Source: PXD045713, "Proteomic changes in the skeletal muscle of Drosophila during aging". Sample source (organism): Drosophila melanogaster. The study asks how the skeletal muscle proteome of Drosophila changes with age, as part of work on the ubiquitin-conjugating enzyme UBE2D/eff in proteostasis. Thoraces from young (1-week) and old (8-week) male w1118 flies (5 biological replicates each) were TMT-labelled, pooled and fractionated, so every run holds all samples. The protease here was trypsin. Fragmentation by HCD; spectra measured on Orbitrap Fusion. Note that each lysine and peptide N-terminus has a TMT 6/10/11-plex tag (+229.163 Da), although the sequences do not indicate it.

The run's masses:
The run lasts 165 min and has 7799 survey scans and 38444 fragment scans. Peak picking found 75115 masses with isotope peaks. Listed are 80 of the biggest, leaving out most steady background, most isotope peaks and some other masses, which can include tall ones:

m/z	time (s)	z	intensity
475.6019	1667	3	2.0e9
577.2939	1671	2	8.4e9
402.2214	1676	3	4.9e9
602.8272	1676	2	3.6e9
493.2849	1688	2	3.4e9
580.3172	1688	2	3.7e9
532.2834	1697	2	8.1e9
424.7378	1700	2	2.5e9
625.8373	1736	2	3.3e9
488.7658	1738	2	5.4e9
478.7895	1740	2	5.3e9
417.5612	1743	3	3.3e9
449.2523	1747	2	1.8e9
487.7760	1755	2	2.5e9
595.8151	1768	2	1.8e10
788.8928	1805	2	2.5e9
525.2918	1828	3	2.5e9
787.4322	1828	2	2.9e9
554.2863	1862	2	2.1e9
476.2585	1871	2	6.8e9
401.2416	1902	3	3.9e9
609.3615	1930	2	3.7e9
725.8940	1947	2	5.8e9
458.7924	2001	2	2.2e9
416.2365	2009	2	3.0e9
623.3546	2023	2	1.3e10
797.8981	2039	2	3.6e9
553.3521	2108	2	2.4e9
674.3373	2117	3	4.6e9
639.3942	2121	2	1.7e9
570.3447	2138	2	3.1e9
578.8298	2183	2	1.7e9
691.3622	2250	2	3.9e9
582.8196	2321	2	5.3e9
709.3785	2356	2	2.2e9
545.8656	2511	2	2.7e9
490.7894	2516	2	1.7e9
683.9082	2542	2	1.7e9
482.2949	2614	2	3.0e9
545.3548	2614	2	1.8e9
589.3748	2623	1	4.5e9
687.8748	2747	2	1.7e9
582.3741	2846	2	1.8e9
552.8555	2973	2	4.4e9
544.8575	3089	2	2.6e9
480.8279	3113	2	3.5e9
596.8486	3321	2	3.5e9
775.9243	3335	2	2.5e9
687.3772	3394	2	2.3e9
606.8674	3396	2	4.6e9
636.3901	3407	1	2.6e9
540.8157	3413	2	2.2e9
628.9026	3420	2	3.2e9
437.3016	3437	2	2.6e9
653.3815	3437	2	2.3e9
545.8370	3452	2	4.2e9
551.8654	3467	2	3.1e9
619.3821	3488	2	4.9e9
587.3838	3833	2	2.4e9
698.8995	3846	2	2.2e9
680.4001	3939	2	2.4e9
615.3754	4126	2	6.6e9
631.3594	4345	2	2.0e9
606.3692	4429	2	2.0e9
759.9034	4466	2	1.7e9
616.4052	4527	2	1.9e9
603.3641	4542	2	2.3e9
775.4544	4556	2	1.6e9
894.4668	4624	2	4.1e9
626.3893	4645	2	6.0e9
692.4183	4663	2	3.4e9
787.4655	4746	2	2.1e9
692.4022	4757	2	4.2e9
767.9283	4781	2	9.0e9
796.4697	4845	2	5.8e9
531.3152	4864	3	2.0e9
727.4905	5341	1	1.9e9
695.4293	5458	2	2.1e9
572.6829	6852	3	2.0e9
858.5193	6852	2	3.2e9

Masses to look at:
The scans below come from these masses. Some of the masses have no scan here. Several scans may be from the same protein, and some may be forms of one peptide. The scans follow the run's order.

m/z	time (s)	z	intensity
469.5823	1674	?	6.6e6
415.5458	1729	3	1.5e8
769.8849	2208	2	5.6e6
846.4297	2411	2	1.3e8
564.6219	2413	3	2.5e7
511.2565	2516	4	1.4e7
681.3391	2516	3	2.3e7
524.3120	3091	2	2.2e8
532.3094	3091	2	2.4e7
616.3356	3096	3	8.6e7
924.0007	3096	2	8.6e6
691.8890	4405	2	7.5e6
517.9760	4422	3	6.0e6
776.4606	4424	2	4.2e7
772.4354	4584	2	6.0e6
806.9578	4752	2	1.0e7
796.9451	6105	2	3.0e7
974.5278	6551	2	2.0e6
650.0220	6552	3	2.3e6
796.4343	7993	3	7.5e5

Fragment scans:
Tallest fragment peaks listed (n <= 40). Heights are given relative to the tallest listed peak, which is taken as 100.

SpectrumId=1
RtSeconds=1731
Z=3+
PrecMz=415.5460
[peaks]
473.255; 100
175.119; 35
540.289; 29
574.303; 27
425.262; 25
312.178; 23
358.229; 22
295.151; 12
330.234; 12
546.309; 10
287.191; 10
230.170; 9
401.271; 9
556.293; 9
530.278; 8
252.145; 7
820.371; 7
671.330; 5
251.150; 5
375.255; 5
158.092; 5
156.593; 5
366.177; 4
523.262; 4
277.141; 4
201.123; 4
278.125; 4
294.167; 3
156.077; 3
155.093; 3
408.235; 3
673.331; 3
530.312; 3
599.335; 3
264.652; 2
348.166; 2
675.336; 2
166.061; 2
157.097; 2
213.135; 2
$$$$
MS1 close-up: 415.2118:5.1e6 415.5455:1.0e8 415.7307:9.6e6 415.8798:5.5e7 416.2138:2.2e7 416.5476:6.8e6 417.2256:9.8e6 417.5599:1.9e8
Peak annotations: 156.59 -> y2++; 158.09 -> y1-NH3; 175.12 -> y1; 213.14 -> y3++; 230.17 -> whole tag; 251.15 -> int. IH; 287.19 -> b1; 294.17 -> y2-H2O; 295.15 -> y2-NH3; 312.18 -> y2; 330.23 -> a2; 358.23 -> b2; 366.18 -> int. DIH; 408.24 -> y3-NH3; 425.26 -> y3; 473.26 -> b3; 523.26 -> y4-NH3; 540.29 -> y4; 546.31 -> a4; 556.29 -> b4-H2O; 574.30 -> b4; 671.33 -> y5; 820.37 -> b6
Best candidate: GADTMDIHR
P(correct): 99%
Source protein: GH11935p (Ostgamma, Q8SY53)

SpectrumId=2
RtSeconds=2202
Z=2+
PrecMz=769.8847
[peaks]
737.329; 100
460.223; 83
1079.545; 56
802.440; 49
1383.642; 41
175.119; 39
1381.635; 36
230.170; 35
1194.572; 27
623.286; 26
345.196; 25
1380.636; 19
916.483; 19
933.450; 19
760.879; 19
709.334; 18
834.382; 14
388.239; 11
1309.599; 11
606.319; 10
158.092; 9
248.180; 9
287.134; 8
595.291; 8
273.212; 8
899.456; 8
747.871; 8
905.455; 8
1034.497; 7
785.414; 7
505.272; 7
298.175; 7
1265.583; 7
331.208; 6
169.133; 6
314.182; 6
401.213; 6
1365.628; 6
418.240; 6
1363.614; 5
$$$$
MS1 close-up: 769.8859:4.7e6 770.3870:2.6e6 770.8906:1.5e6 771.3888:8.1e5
Peak annotations: 158.09 -> y1-NH3; 175.12 -> y1; 230.17 -> whole tag; 298.18 -> int. PVT; 314.18 -> y3-NH3; 331.21 -> y3; 345.20 -> b1; 401.21 -> y4-NH3; 418.24 -> y4; 460.22 -> b2; 505.27 -> y5; 595.29 -> a3; 606.32 -> y6; 623.29 -> b3; 709.33 -> a4; 737.33 -> b4; 760.88 -> precursor-H2O++; 785.41 -> y8-NH3; 802.44 -> y8; 834.38 -> b5; 899.46 -> y9-NH3; 905.46 -> a6; 916.48 -> y9; 933.45 -> b6; 1034.50 -> b7; 1079.55 -> y10; 1194.57 -> y11; 1265.58 -> b10
Best candidate: DDYNPVTSSGVR
P(correct): 99%
Source protein: Bruchpilot, isoform N (brp, A0ACD4DAP6)

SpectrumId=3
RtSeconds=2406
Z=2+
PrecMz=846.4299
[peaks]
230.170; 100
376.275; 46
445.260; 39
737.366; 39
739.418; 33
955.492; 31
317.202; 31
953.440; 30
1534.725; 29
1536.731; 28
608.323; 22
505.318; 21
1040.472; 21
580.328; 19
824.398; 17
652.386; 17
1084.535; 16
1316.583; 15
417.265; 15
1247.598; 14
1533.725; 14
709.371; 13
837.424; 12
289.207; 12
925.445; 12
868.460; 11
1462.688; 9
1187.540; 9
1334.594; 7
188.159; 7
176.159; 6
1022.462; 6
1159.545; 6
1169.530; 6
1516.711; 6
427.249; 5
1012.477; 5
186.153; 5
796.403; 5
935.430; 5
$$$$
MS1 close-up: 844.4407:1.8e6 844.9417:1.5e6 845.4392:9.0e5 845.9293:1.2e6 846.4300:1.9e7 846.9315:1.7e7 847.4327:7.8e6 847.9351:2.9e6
Peak annotations: 230.17 -> whole tag; 289.21 -> a1; 317.20 -> b1; 376.28 -> y1; 417.27 -> a2; 427.25 -> b2-H2O; 445.26 -> b2; 505.32 -> y2; 580.33 -> a3; 608.32 -> b3; 652.39 -> y3; 709.37 -> a4; 737.37 -> b4; 739.42 -> y4; 796.40 -> a5; 824.40 -> b5; 837.42 -> precursor-H2O++; 868.46 -> y5; 925.45 -> a6; 935.43 -> b6-H2O; 953.44 -> b6; 955.49 -> y6; 1012.48 -> a7; 1022.46 -> b7-H2O; 1040.47 -> b7; 1084.54 -> y7; 1159.55 -> a8; 1169.53 -> b8-H2O; 1187.54 -> b8; 1247.60 -> y8; 1316.58 -> b9
Best candidate: SQYESESFEK
P(correct): 99%
Source protein: Bruchpilot, isoform N (brp, A0ACD4DAP6)

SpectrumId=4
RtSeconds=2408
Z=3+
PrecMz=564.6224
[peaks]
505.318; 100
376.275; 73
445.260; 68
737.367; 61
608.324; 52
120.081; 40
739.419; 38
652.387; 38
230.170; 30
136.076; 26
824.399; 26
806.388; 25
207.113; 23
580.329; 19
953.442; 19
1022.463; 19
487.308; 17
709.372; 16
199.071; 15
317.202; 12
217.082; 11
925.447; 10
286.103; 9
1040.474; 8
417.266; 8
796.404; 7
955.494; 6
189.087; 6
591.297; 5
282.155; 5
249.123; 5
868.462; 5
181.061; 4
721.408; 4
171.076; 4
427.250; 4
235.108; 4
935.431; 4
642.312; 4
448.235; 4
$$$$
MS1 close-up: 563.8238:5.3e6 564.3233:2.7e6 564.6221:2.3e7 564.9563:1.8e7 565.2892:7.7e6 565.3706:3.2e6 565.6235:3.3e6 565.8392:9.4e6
Same neutral mass as scan 3, in a different charge state and at about the same time. Shared peaks include that scan's b6, b7, y1, y2, y3, y4, y5 and y6.
Peak annotations: 120.08 -> imm. F; 136.08 -> imm. Y; 189.09 -> int. ES-CO; 199.07 -> int. ES-H2O; 207.11 -> int. SF-CO; 217.08 -> int. ES; 230.17 -> whole tag; 235.11 -> int. SF; 317.20 -> b1; 376.28 -> y1; 417.27 -> a2; 427.25 -> b2-H2O; 445.26 -> b2; 487.31 -> y2-H2O; 505.32 -> y2; 580.33 -> a3; 591.30 -> b3-NH3; 608.32 -> b3; 652.39 -> y3; 709.37 -> a4; 721.41 -> y4-H2O; 737.37 -> b4; 739.42 -> y4; 796.40 -> a5; 806.39 -> b5-H2O; 824.40 -> b5; 868.46 -> y5; 925.45 -> a6; 935.43 -> b6-H2O; 953.44 -> b6; 955.49 -> y6; 1022.46 -> b7-H2O; 1040.47 -> b7
Best candidate: SQYESESFEK
P(correct): 99%
Source protein: Bruchpilot, isoform N (brp, A0ACD4DAP6)

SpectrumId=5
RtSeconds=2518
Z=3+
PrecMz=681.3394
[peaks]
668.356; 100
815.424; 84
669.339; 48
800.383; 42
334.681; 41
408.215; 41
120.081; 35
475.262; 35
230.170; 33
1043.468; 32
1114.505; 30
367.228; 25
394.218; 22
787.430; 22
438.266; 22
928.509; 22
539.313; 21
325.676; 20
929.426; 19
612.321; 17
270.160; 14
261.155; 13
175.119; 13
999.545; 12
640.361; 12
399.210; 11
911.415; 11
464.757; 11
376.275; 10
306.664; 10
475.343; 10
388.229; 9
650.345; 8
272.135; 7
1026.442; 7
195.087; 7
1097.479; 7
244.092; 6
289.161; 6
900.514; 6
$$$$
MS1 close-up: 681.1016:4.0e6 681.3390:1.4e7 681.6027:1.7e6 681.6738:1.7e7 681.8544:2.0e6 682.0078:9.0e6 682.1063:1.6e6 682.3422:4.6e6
Peak annotations: 120.08 -> imm. F; 175.12 -> y1; 195.09 -> int. GH; 230.17 -> whole tag; 244.09 -> int. NE; 261.16 -> b3-H2O++; 270.16 -> b3++; 272.14 -> y2-NH3; 289.16 -> y2; 306.66 -> y5++; 325.68 -> b4-H2O++; 334.68 -> b4++; 367.23 -> b1; 388.23 -> y3; 399.21 -> b5-H2O++; 408.22 -> b5++; 438.27 -> b2; 464.76 -> b6++; 475.26 -> y4; 539.31 -> b3; 612.32 -> y5; 640.36 -> a4; 650.35 -> b4-H2O; 668.36 -> b4; 669.34 -> y6; 787.43 -> a5; 800.38 -> y7; 815.42 -> b5; 900.51 -> a6; 911.42 -> y8-H2O; 928.51 -> b6; 929.43 -> y8; 999.55 -> b7; 1026.44 -> y9-NH3; 1043.47 -> y9; 1097.48 -> y10-NH3; 1114.51 -> y10
Best candidate: HATEFLANEMGHSVNR
P(correct): 99%
Source protein: Glycerol-3-phosphate dehydrogenase (Gpo1, Q7K569)

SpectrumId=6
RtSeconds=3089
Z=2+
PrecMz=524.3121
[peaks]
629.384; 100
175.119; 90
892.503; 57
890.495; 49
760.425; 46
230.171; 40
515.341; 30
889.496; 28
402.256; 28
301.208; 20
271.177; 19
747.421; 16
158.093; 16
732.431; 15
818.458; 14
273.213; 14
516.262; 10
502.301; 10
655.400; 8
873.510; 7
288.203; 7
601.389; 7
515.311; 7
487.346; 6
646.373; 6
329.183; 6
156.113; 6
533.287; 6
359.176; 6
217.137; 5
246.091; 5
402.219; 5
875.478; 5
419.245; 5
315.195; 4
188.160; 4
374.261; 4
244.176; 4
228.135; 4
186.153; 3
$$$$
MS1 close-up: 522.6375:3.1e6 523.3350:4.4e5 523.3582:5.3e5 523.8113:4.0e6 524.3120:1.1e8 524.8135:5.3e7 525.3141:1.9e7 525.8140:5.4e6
Peak annotations: 158.09 -> y1-NH3; 175.12 -> y1; 228.14 -> int. IN; 230.17 -> whole tag; 246.09 -> int. NM; 271.18 -> y2-NH3; 273.21 -> a1; 288.20 -> y2; 301.21 -> b1; 329.18 -> int. TIN; 359.18 -> int. INM; 374.26 -> a2; 402.22 -> y3-NH3; 402.26 -> b2; 419.25 -> y3; 487.35 -> a3; 515.31 -> precursor-H2O++; 515.34 -> b3; 516.26 -> y4-NH3; 533.29 -> y4; 601.39 -> a4; 629.38 -> b4; 646.37 -> y5; 732.43 -> a5; 747.42 -> y6; 760.43 -> b5; 873.51 -> b6
Best candidate: ATINMLR
P(correct): 99%
Source protein: Large ribosomal subunit protein uL30 (RpL7, P32100)

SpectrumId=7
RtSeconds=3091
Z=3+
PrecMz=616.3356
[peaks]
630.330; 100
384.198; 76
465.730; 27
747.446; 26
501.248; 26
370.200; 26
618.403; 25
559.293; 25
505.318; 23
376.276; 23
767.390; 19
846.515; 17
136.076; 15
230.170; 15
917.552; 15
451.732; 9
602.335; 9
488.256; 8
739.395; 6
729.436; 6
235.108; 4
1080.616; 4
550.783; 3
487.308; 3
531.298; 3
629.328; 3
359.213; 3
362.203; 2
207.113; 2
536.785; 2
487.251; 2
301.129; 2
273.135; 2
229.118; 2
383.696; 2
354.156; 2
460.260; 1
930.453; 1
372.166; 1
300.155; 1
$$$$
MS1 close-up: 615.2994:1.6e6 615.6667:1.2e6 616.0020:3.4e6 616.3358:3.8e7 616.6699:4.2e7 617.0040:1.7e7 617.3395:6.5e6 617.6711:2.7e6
Peak annotations: 136.08 -> imm. Y; 207.11 -> int. YA-CO; 229.12 -> int. VE; 230.17 -> whole tag; 235.11 -> int. YA; 273.14 -> int. HY-CO; 300.16 -> int. AVE; 301.13 -> int. HY; 359.21 -> b1; 372.17 -> int. AHY; 376.28 -> y1; 384.20 -> b5++; 460.26 -> a2; 465.73 -> b6++; 487.31 -> y2-H2O; 488.26 -> b2; 501.25 -> b7++; 505.32 -> y2; 531.30 -> a3; 550.78 -> b8++; 559.29 -> b3; 602.34 -> a4; 618.40 -> y3; 630.33 -> b4; 729.44 -> y4-H2O; 739.40 -> a5; 747.45 -> y4; 767.39 -> b5; 846.52 -> y5; 917.55 -> y6; 930.45 -> b6; 1080.62 -> y7
Best candidate: EEAAHYAVELEK
P(correct): 99%
Source protein: Bruchpilot, isoform N (brp, A0ACD4DAP6)

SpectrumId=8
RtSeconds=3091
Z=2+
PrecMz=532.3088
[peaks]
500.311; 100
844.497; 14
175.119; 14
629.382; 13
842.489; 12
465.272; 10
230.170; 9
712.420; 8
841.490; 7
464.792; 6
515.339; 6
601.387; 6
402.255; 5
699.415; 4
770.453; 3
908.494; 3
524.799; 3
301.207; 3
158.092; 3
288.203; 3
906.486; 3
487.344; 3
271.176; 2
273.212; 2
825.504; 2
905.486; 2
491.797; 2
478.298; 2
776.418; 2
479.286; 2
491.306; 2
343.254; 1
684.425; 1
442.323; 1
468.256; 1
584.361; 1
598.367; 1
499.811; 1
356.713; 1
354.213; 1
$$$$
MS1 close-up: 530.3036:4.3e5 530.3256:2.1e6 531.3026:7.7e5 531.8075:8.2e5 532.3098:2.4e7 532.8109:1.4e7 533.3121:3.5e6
Relative to scan 6, this peptide measures about 15.99 Da heavier. The peaks in common include scan 6's b1, b2, b3, b4, y1 and y2. Shifted by that mass: scan 6's b5 to 776.42.
Peak annotations: 158.09 -> y1-NH3; 175.12 -> y1; 230.17 -> whole tag; 271.18 -> y2-NH3; 273.21 -> a1; 288.20 -> y2; 301.21 -> b1; 402.26 -> b2; 487.34 -> a3; 500.31 -> precursor-CH4SO++; 515.34 -> b3; 598.37 -> y5-CH4SO; 601.39 -> a4; 629.38 -> b4; 699.42 -> y6-CH4SO; 712.42 -> b5-CH4SO; 776.42 -> b5; 825.50 -> b6-CH4SO
Best candidate: ATINM[+15.9949]LR
P(correct): 99%
Source protein: Large ribosomal subunit protein uL30 (RpL7, P32100)

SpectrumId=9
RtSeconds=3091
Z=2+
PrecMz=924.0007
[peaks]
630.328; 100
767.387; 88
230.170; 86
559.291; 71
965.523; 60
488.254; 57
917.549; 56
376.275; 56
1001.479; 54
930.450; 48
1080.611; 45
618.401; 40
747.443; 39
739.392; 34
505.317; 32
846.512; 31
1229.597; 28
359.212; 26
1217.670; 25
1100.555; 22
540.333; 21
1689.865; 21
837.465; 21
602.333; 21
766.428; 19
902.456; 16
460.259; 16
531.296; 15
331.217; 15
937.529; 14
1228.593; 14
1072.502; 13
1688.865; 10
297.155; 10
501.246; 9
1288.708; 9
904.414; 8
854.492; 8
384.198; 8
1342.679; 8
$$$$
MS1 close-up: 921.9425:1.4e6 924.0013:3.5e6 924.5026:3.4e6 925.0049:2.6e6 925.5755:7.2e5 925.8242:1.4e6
Same neutral mass as scan 7, at another charge and at about the same time. The peaks in common include scan 7's b7++, y1, y2, y3, y4, y5, y6 and y7.
Peak annotations: 230.17 -> whole tag; 331.22 -> a1; 359.21 -> b1; 376.28 -> y1; 460.26 -> a2; 488.25 -> b2; 501.25 -> b7++; 505.32 -> y2; 531.30 -> a3; 559.29 -> b3; 602.33 -> a4; 618.40 -> y3; 630.33 -> b4; 739.39 -> a5; 747.44 -> y4; 767.39 -> b5; 846.51 -> y5; 902.46 -> a6; 917.55 -> y6; 930.45 -> b6; 1001.48 -> b7; 1080.61 -> y7; 1100.56 -> b8; 1217.67 -> y8; 1229.60 -> b9; 1288.71 -> y9; 1342.68 -> b10
Best candidate: EEAAHYAVELEK
P(correct): 99%
Source protein: Bruchpilot, isoform N (brp, A0ACD4DAP6)

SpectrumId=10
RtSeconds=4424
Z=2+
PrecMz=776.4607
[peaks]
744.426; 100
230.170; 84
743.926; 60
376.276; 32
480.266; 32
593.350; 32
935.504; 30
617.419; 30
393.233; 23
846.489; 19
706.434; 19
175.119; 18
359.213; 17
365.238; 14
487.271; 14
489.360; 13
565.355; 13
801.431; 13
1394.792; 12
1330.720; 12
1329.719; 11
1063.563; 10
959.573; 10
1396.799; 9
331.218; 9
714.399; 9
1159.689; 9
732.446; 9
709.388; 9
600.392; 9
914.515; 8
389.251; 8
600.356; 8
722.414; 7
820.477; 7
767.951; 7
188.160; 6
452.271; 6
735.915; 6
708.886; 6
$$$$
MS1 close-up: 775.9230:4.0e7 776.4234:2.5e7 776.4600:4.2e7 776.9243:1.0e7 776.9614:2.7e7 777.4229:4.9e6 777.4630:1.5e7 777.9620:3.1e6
Peak annotations: 230.17 -> whole tag; 365.24 -> a1; 376.28 -> y1; 393.23 -> b1; 452.27 -> a2; 480.27 -> b2; 489.36 -> y2; 565.36 -> a3; 593.35 -> b3; 600.39 -> y3-NH3; 617.42 -> y3; 706.43 -> b4; 732.45 -> y4; 767.95 -> precursor-NH3++; 820.48 -> b5; 846.49 -> y5; 935.50 -> b6; 959.57 -> y6; 1063.56 -> b7; 1159.69 -> y8
Best candidate: YSLINDQLK
P(correct): 99%
Source protein: Bruchpilot, isoform N (brp, A0ACD4DAP6)
Likely also present: EQLNSLM[+15.9949]TTLR, 2+, precursor 775.92. Ions: 175.12 -> y1; 389.25 -> y3; 487.27 -> b2; 600.36 -> b3; 714.40 -> b4; 801.43 -> b5; 914.52 -> b6

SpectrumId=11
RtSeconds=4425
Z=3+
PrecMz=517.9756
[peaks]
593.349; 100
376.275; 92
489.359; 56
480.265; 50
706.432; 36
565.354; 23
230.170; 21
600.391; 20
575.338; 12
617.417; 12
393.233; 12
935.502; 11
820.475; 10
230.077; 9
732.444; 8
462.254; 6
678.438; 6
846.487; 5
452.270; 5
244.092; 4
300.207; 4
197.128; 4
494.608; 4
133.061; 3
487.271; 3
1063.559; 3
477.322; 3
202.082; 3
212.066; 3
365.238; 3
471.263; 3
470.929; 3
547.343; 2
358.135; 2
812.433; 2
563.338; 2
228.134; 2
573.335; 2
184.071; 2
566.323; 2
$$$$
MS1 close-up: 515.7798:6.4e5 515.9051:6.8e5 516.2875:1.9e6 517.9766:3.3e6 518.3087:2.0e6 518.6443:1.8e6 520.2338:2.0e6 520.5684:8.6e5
Same neutral mass as scan 10, at another charge and at about the same time. Shared peaks include that scan's b5, b6, b7, y1, y2, y3, y4 and y5.
Peak annotations: 202.08 -> int. ND-CO; 228.13 -> int. IN; 230.08 -> int. ND; 230.17 -> whole tag; 244.09 -> int. DQ; 358.14 -> int. NDQ; 365.24 -> a1; 376.28 -> y1; 393.23 -> b1; 452.27 -> a2; 462.25 -> b2-H2O; 480.27 -> b2; 489.36 -> y2; 565.35 -> a3; 575.34 -> b3-H2O; 593.35 -> b3; 600.39 -> y3-NH3; 617.42 -> y3; 678.44 -> a4; 706.43 -> b4; 732.44 -> y4; 820.48 -> b5; 846.49 -> y5; 935.50 -> b6; 1063.56 -> b7
Best candidate: YSLINDQLK
P(correct): 99%
Source protein: Bruchpilot, isoform N (brp, A0ACD4DAP6)

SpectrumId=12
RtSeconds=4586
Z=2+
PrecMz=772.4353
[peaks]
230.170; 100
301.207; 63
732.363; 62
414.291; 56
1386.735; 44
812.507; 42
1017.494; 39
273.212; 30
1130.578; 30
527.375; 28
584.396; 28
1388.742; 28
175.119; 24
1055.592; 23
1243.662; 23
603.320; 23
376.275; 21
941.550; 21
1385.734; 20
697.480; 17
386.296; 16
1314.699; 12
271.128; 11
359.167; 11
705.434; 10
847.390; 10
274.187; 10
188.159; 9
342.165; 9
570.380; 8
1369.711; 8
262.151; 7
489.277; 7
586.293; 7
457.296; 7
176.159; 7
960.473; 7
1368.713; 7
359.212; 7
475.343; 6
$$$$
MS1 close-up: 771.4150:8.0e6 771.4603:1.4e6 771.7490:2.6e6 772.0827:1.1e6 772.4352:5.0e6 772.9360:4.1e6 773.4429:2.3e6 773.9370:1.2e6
Peak annotations: 175.12 -> y1; 230.17 -> whole tag; 262.15 -> y2; 273.21 -> a1; 301.21 -> b1; 359.17 -> y3-NH3; 386.30 -> a2; 414.29 -> b2; 489.28 -> y4; 527.38 -> b3; 584.40 -> b4; 586.29 -> y5-NH3; 603.32 -> y5; 697.48 -> b5; 732.36 -> y6; 812.51 -> b6; 847.39 -> y7; 941.55 -> b7; 960.47 -> y8; 1017.49 -> y9; 1055.59 -> b8; 1130.58 -> y10; 1243.66 -> y11
Best candidate: ALLGLDENLNSR
P(correct): 99%
Source protein: Combover, isoform A (cmb, Q9VU76)

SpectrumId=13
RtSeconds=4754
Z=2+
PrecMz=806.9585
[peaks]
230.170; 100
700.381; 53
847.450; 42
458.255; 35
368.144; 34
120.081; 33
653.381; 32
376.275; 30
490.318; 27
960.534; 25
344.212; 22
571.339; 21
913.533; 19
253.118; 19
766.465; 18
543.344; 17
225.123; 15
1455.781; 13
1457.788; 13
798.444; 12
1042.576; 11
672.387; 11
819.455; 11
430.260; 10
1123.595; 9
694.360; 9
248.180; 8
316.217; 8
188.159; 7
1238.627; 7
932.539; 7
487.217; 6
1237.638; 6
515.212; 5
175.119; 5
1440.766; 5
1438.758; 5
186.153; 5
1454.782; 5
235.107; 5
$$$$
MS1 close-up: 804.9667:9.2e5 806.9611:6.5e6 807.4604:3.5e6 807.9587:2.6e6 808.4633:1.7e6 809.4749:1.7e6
Peak annotations: 120.08 -> imm. F; 230.17 -> whole tag; 316.22 -> a1; 344.21 -> b1; 376.28 -> y1; 430.26 -> a2; 458.26 -> b2; 490.32 -> y2; 543.34 -> a3; 571.34 -> b3; 653.38 -> y3; 672.39 -> a4; 700.38 -> b4; 766.47 -> y4; 798.44 -> precursor-NH3++; 819.46 -> a5; 847.45 -> b5; 913.53 -> y5; 932.54 -> a6; 960.53 -> b6; 1042.58 -> y6; 1123.60 -> b7; 1237.64 -> b8
Best candidate: NNLEFLYNK
P(correct): 99%
Source protein: GH11935p (Ostgamma, Q8SY53)

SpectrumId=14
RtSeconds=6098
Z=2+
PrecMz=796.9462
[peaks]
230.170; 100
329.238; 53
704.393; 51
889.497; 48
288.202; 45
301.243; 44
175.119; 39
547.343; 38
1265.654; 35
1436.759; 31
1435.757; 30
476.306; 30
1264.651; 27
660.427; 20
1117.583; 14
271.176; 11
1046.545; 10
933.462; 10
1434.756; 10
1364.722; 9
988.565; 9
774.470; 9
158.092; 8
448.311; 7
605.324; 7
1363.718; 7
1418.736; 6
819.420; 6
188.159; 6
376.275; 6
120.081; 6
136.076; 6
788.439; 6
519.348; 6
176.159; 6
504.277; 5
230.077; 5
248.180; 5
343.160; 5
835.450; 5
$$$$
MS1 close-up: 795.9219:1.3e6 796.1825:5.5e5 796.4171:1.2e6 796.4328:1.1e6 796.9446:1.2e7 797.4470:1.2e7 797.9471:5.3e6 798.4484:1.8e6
Peak annotations: 120.08 -> imm. F; 158.09 -> y1-NH3; 175.12 -> y1; 230.08 -> int. ND; 230.17 -> whole tag; 271.18 -> y2-NH3; 288.20 -> y2; 301.24 -> a1; 329.24 -> b1; 343.16 -> int. LND; 448.31 -> a2; 476.31 -> b2; 504.28 -> y4; 519.35 -> a3; 547.34 -> b3; 605.32 -> y5; 660.43 -> b4; 704.39 -> y6; 774.47 -> b5; 788.44 -> precursor-NH3++; 819.42 -> y7; 889.50 -> b6; 933.46 -> y8; 988.57 -> b7; 1046.55 -> y9; 1117.58 -> y10; 1264.65 -> y11; 1265.65 -> y11 13C
Best candidate: VFALNDVTSELR
P(correct): 99%
Source protein: Combover, isoform A (cmb, Q9VU76)

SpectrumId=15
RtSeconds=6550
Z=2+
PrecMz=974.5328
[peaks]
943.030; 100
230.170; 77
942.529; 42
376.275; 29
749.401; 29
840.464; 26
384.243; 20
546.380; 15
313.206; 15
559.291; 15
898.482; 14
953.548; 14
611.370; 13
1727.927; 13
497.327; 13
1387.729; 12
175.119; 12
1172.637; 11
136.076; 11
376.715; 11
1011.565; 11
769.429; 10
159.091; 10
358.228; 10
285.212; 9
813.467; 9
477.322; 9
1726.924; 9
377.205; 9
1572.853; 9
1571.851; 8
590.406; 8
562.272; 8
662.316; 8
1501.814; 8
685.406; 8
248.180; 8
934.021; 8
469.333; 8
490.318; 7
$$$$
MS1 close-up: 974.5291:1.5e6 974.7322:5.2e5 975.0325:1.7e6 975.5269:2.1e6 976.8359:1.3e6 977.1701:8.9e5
Peak annotations: 159.09 -> imm. W; 175.12 -> y1; 230.17 -> whole tag; 377.21 -> b1; 384.24 -> b2-CH4SO; 497.33 -> b3-CH4SO; 562.27 -> y5; 611.37 -> b4-CH4SO; 898.48 -> b7-CH4SO; 942.53 -> precursor-CH4SO++; 1011.57 -> b8-CH4SO; 1172.64 -> y11; 1387.73 -> y13; 1571.85 -> y15; 1572.85 -> y15 13C
Best candidate: M[+15.9949]AINTGELLVVSGWGR
P(correct): 90%
Source protein: Serine protease 7 (Sp7, Q9V3Z2)

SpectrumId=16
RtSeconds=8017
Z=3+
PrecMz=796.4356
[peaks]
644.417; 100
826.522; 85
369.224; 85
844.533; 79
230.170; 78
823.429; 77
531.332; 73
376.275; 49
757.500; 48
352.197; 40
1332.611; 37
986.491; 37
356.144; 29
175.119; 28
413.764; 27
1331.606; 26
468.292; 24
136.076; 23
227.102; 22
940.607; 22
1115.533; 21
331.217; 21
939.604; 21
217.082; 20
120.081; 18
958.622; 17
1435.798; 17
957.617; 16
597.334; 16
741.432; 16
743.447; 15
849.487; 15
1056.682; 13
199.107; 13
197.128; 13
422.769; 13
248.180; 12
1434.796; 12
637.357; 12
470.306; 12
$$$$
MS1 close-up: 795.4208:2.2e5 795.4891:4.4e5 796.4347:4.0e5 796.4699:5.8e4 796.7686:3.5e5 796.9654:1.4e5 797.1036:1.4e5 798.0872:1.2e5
Peak annotations: 136.08 -> imm. Y; 175.12 -> y1; 197.13 -> int. VP; 199.11 -> int. PE-CO; 217.08 -> int. SE; 227.10 -> int. PE; 230.17 -> whole tag; 331.22 -> b1; 352.20 -> y3-NH3; 356.14 -> int. PEE; 369.22 -> y3; 468.29 -> y4; 531.33 -> b3; 597.33 -> y5; 644.42 -> b4; 757.50 -> b5; 823.43 -> y7; 826.52 -> b6-H2O; 844.53 -> b6; 939.60 -> b7-H2O; 940.61 -> b7-H2O 13C; 957.62 -> b7; 958.62 -> b7 13C; 986.49 -> y8; 1056.68 -> b8; 1115.53 -> y9; 1331.61 -> y11; 1332.61 -> y11 13C
Best candidate: TSLILSLVSEEYPEEVPPR
P(correct): 99%
Source protein: Mitochondrial Rho GTPase (Miro, Q8IMX7)

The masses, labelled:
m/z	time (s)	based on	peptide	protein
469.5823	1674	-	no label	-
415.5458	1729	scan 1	GADTMDIHR	Ostgamma
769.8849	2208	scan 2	DDYNPVTSSGVR	brp
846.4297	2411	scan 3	SQYESESFEK	brp
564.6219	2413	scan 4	SQYESESFEK	brp
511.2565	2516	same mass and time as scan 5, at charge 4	HATEFLANEMGHSVNR	Gpo1
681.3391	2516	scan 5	HATEFLANEMGHSVNR	Gpo1
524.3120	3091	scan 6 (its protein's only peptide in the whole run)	ATINMLR	RpL7 (rests on one peptide)
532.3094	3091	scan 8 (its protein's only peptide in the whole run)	ATINM[+15.9949]LR	RpL7 (rests on one peptide)
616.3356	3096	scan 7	EEAAHYAVELEK	brp
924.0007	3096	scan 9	EEAAHYAVELEK	brp
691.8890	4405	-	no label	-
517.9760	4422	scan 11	YSLINDQLK	brp
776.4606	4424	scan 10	YSLINDQLK	brp
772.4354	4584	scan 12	ALLGLDENLNSR	cmb
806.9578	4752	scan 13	NNLEFLYNK	Ostgamma
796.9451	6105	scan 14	VFALNDVTSELR	cmb
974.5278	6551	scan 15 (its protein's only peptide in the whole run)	M[+15.9949]AINTGELLVVSGWGR	Sp7 (rests on one peptide)
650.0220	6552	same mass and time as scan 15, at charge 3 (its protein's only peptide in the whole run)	M[+15.9949]AINTGELLVVSGWGR	Sp7 (rests on one peptide)
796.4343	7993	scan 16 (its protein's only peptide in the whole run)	TSLILSLVSEEYPEEVPPR	Miro (rests on one peptide)

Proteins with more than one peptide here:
- Scans 1 and 13: 2 peptides of GH11935p (Ostgamma, Q8SY53). These scans cover residues 147-155 and 205-213 of its 330 residues.
- Scans 2, 3, 4, 7, 9, 10 and 11: 4 peptides of Bruchpilot, isoform N (brp, A0ACD4DAP6). These scans cover residues 4-15, 214-222, 1521-1532 and 1585-1594 of its 2243 residues.
- Scans 12 and 14: 2 peptides of Combover, isoform A (cmb, Q9VU76). These scans cover residues 255-266 and 591-602 of its 1657 residues.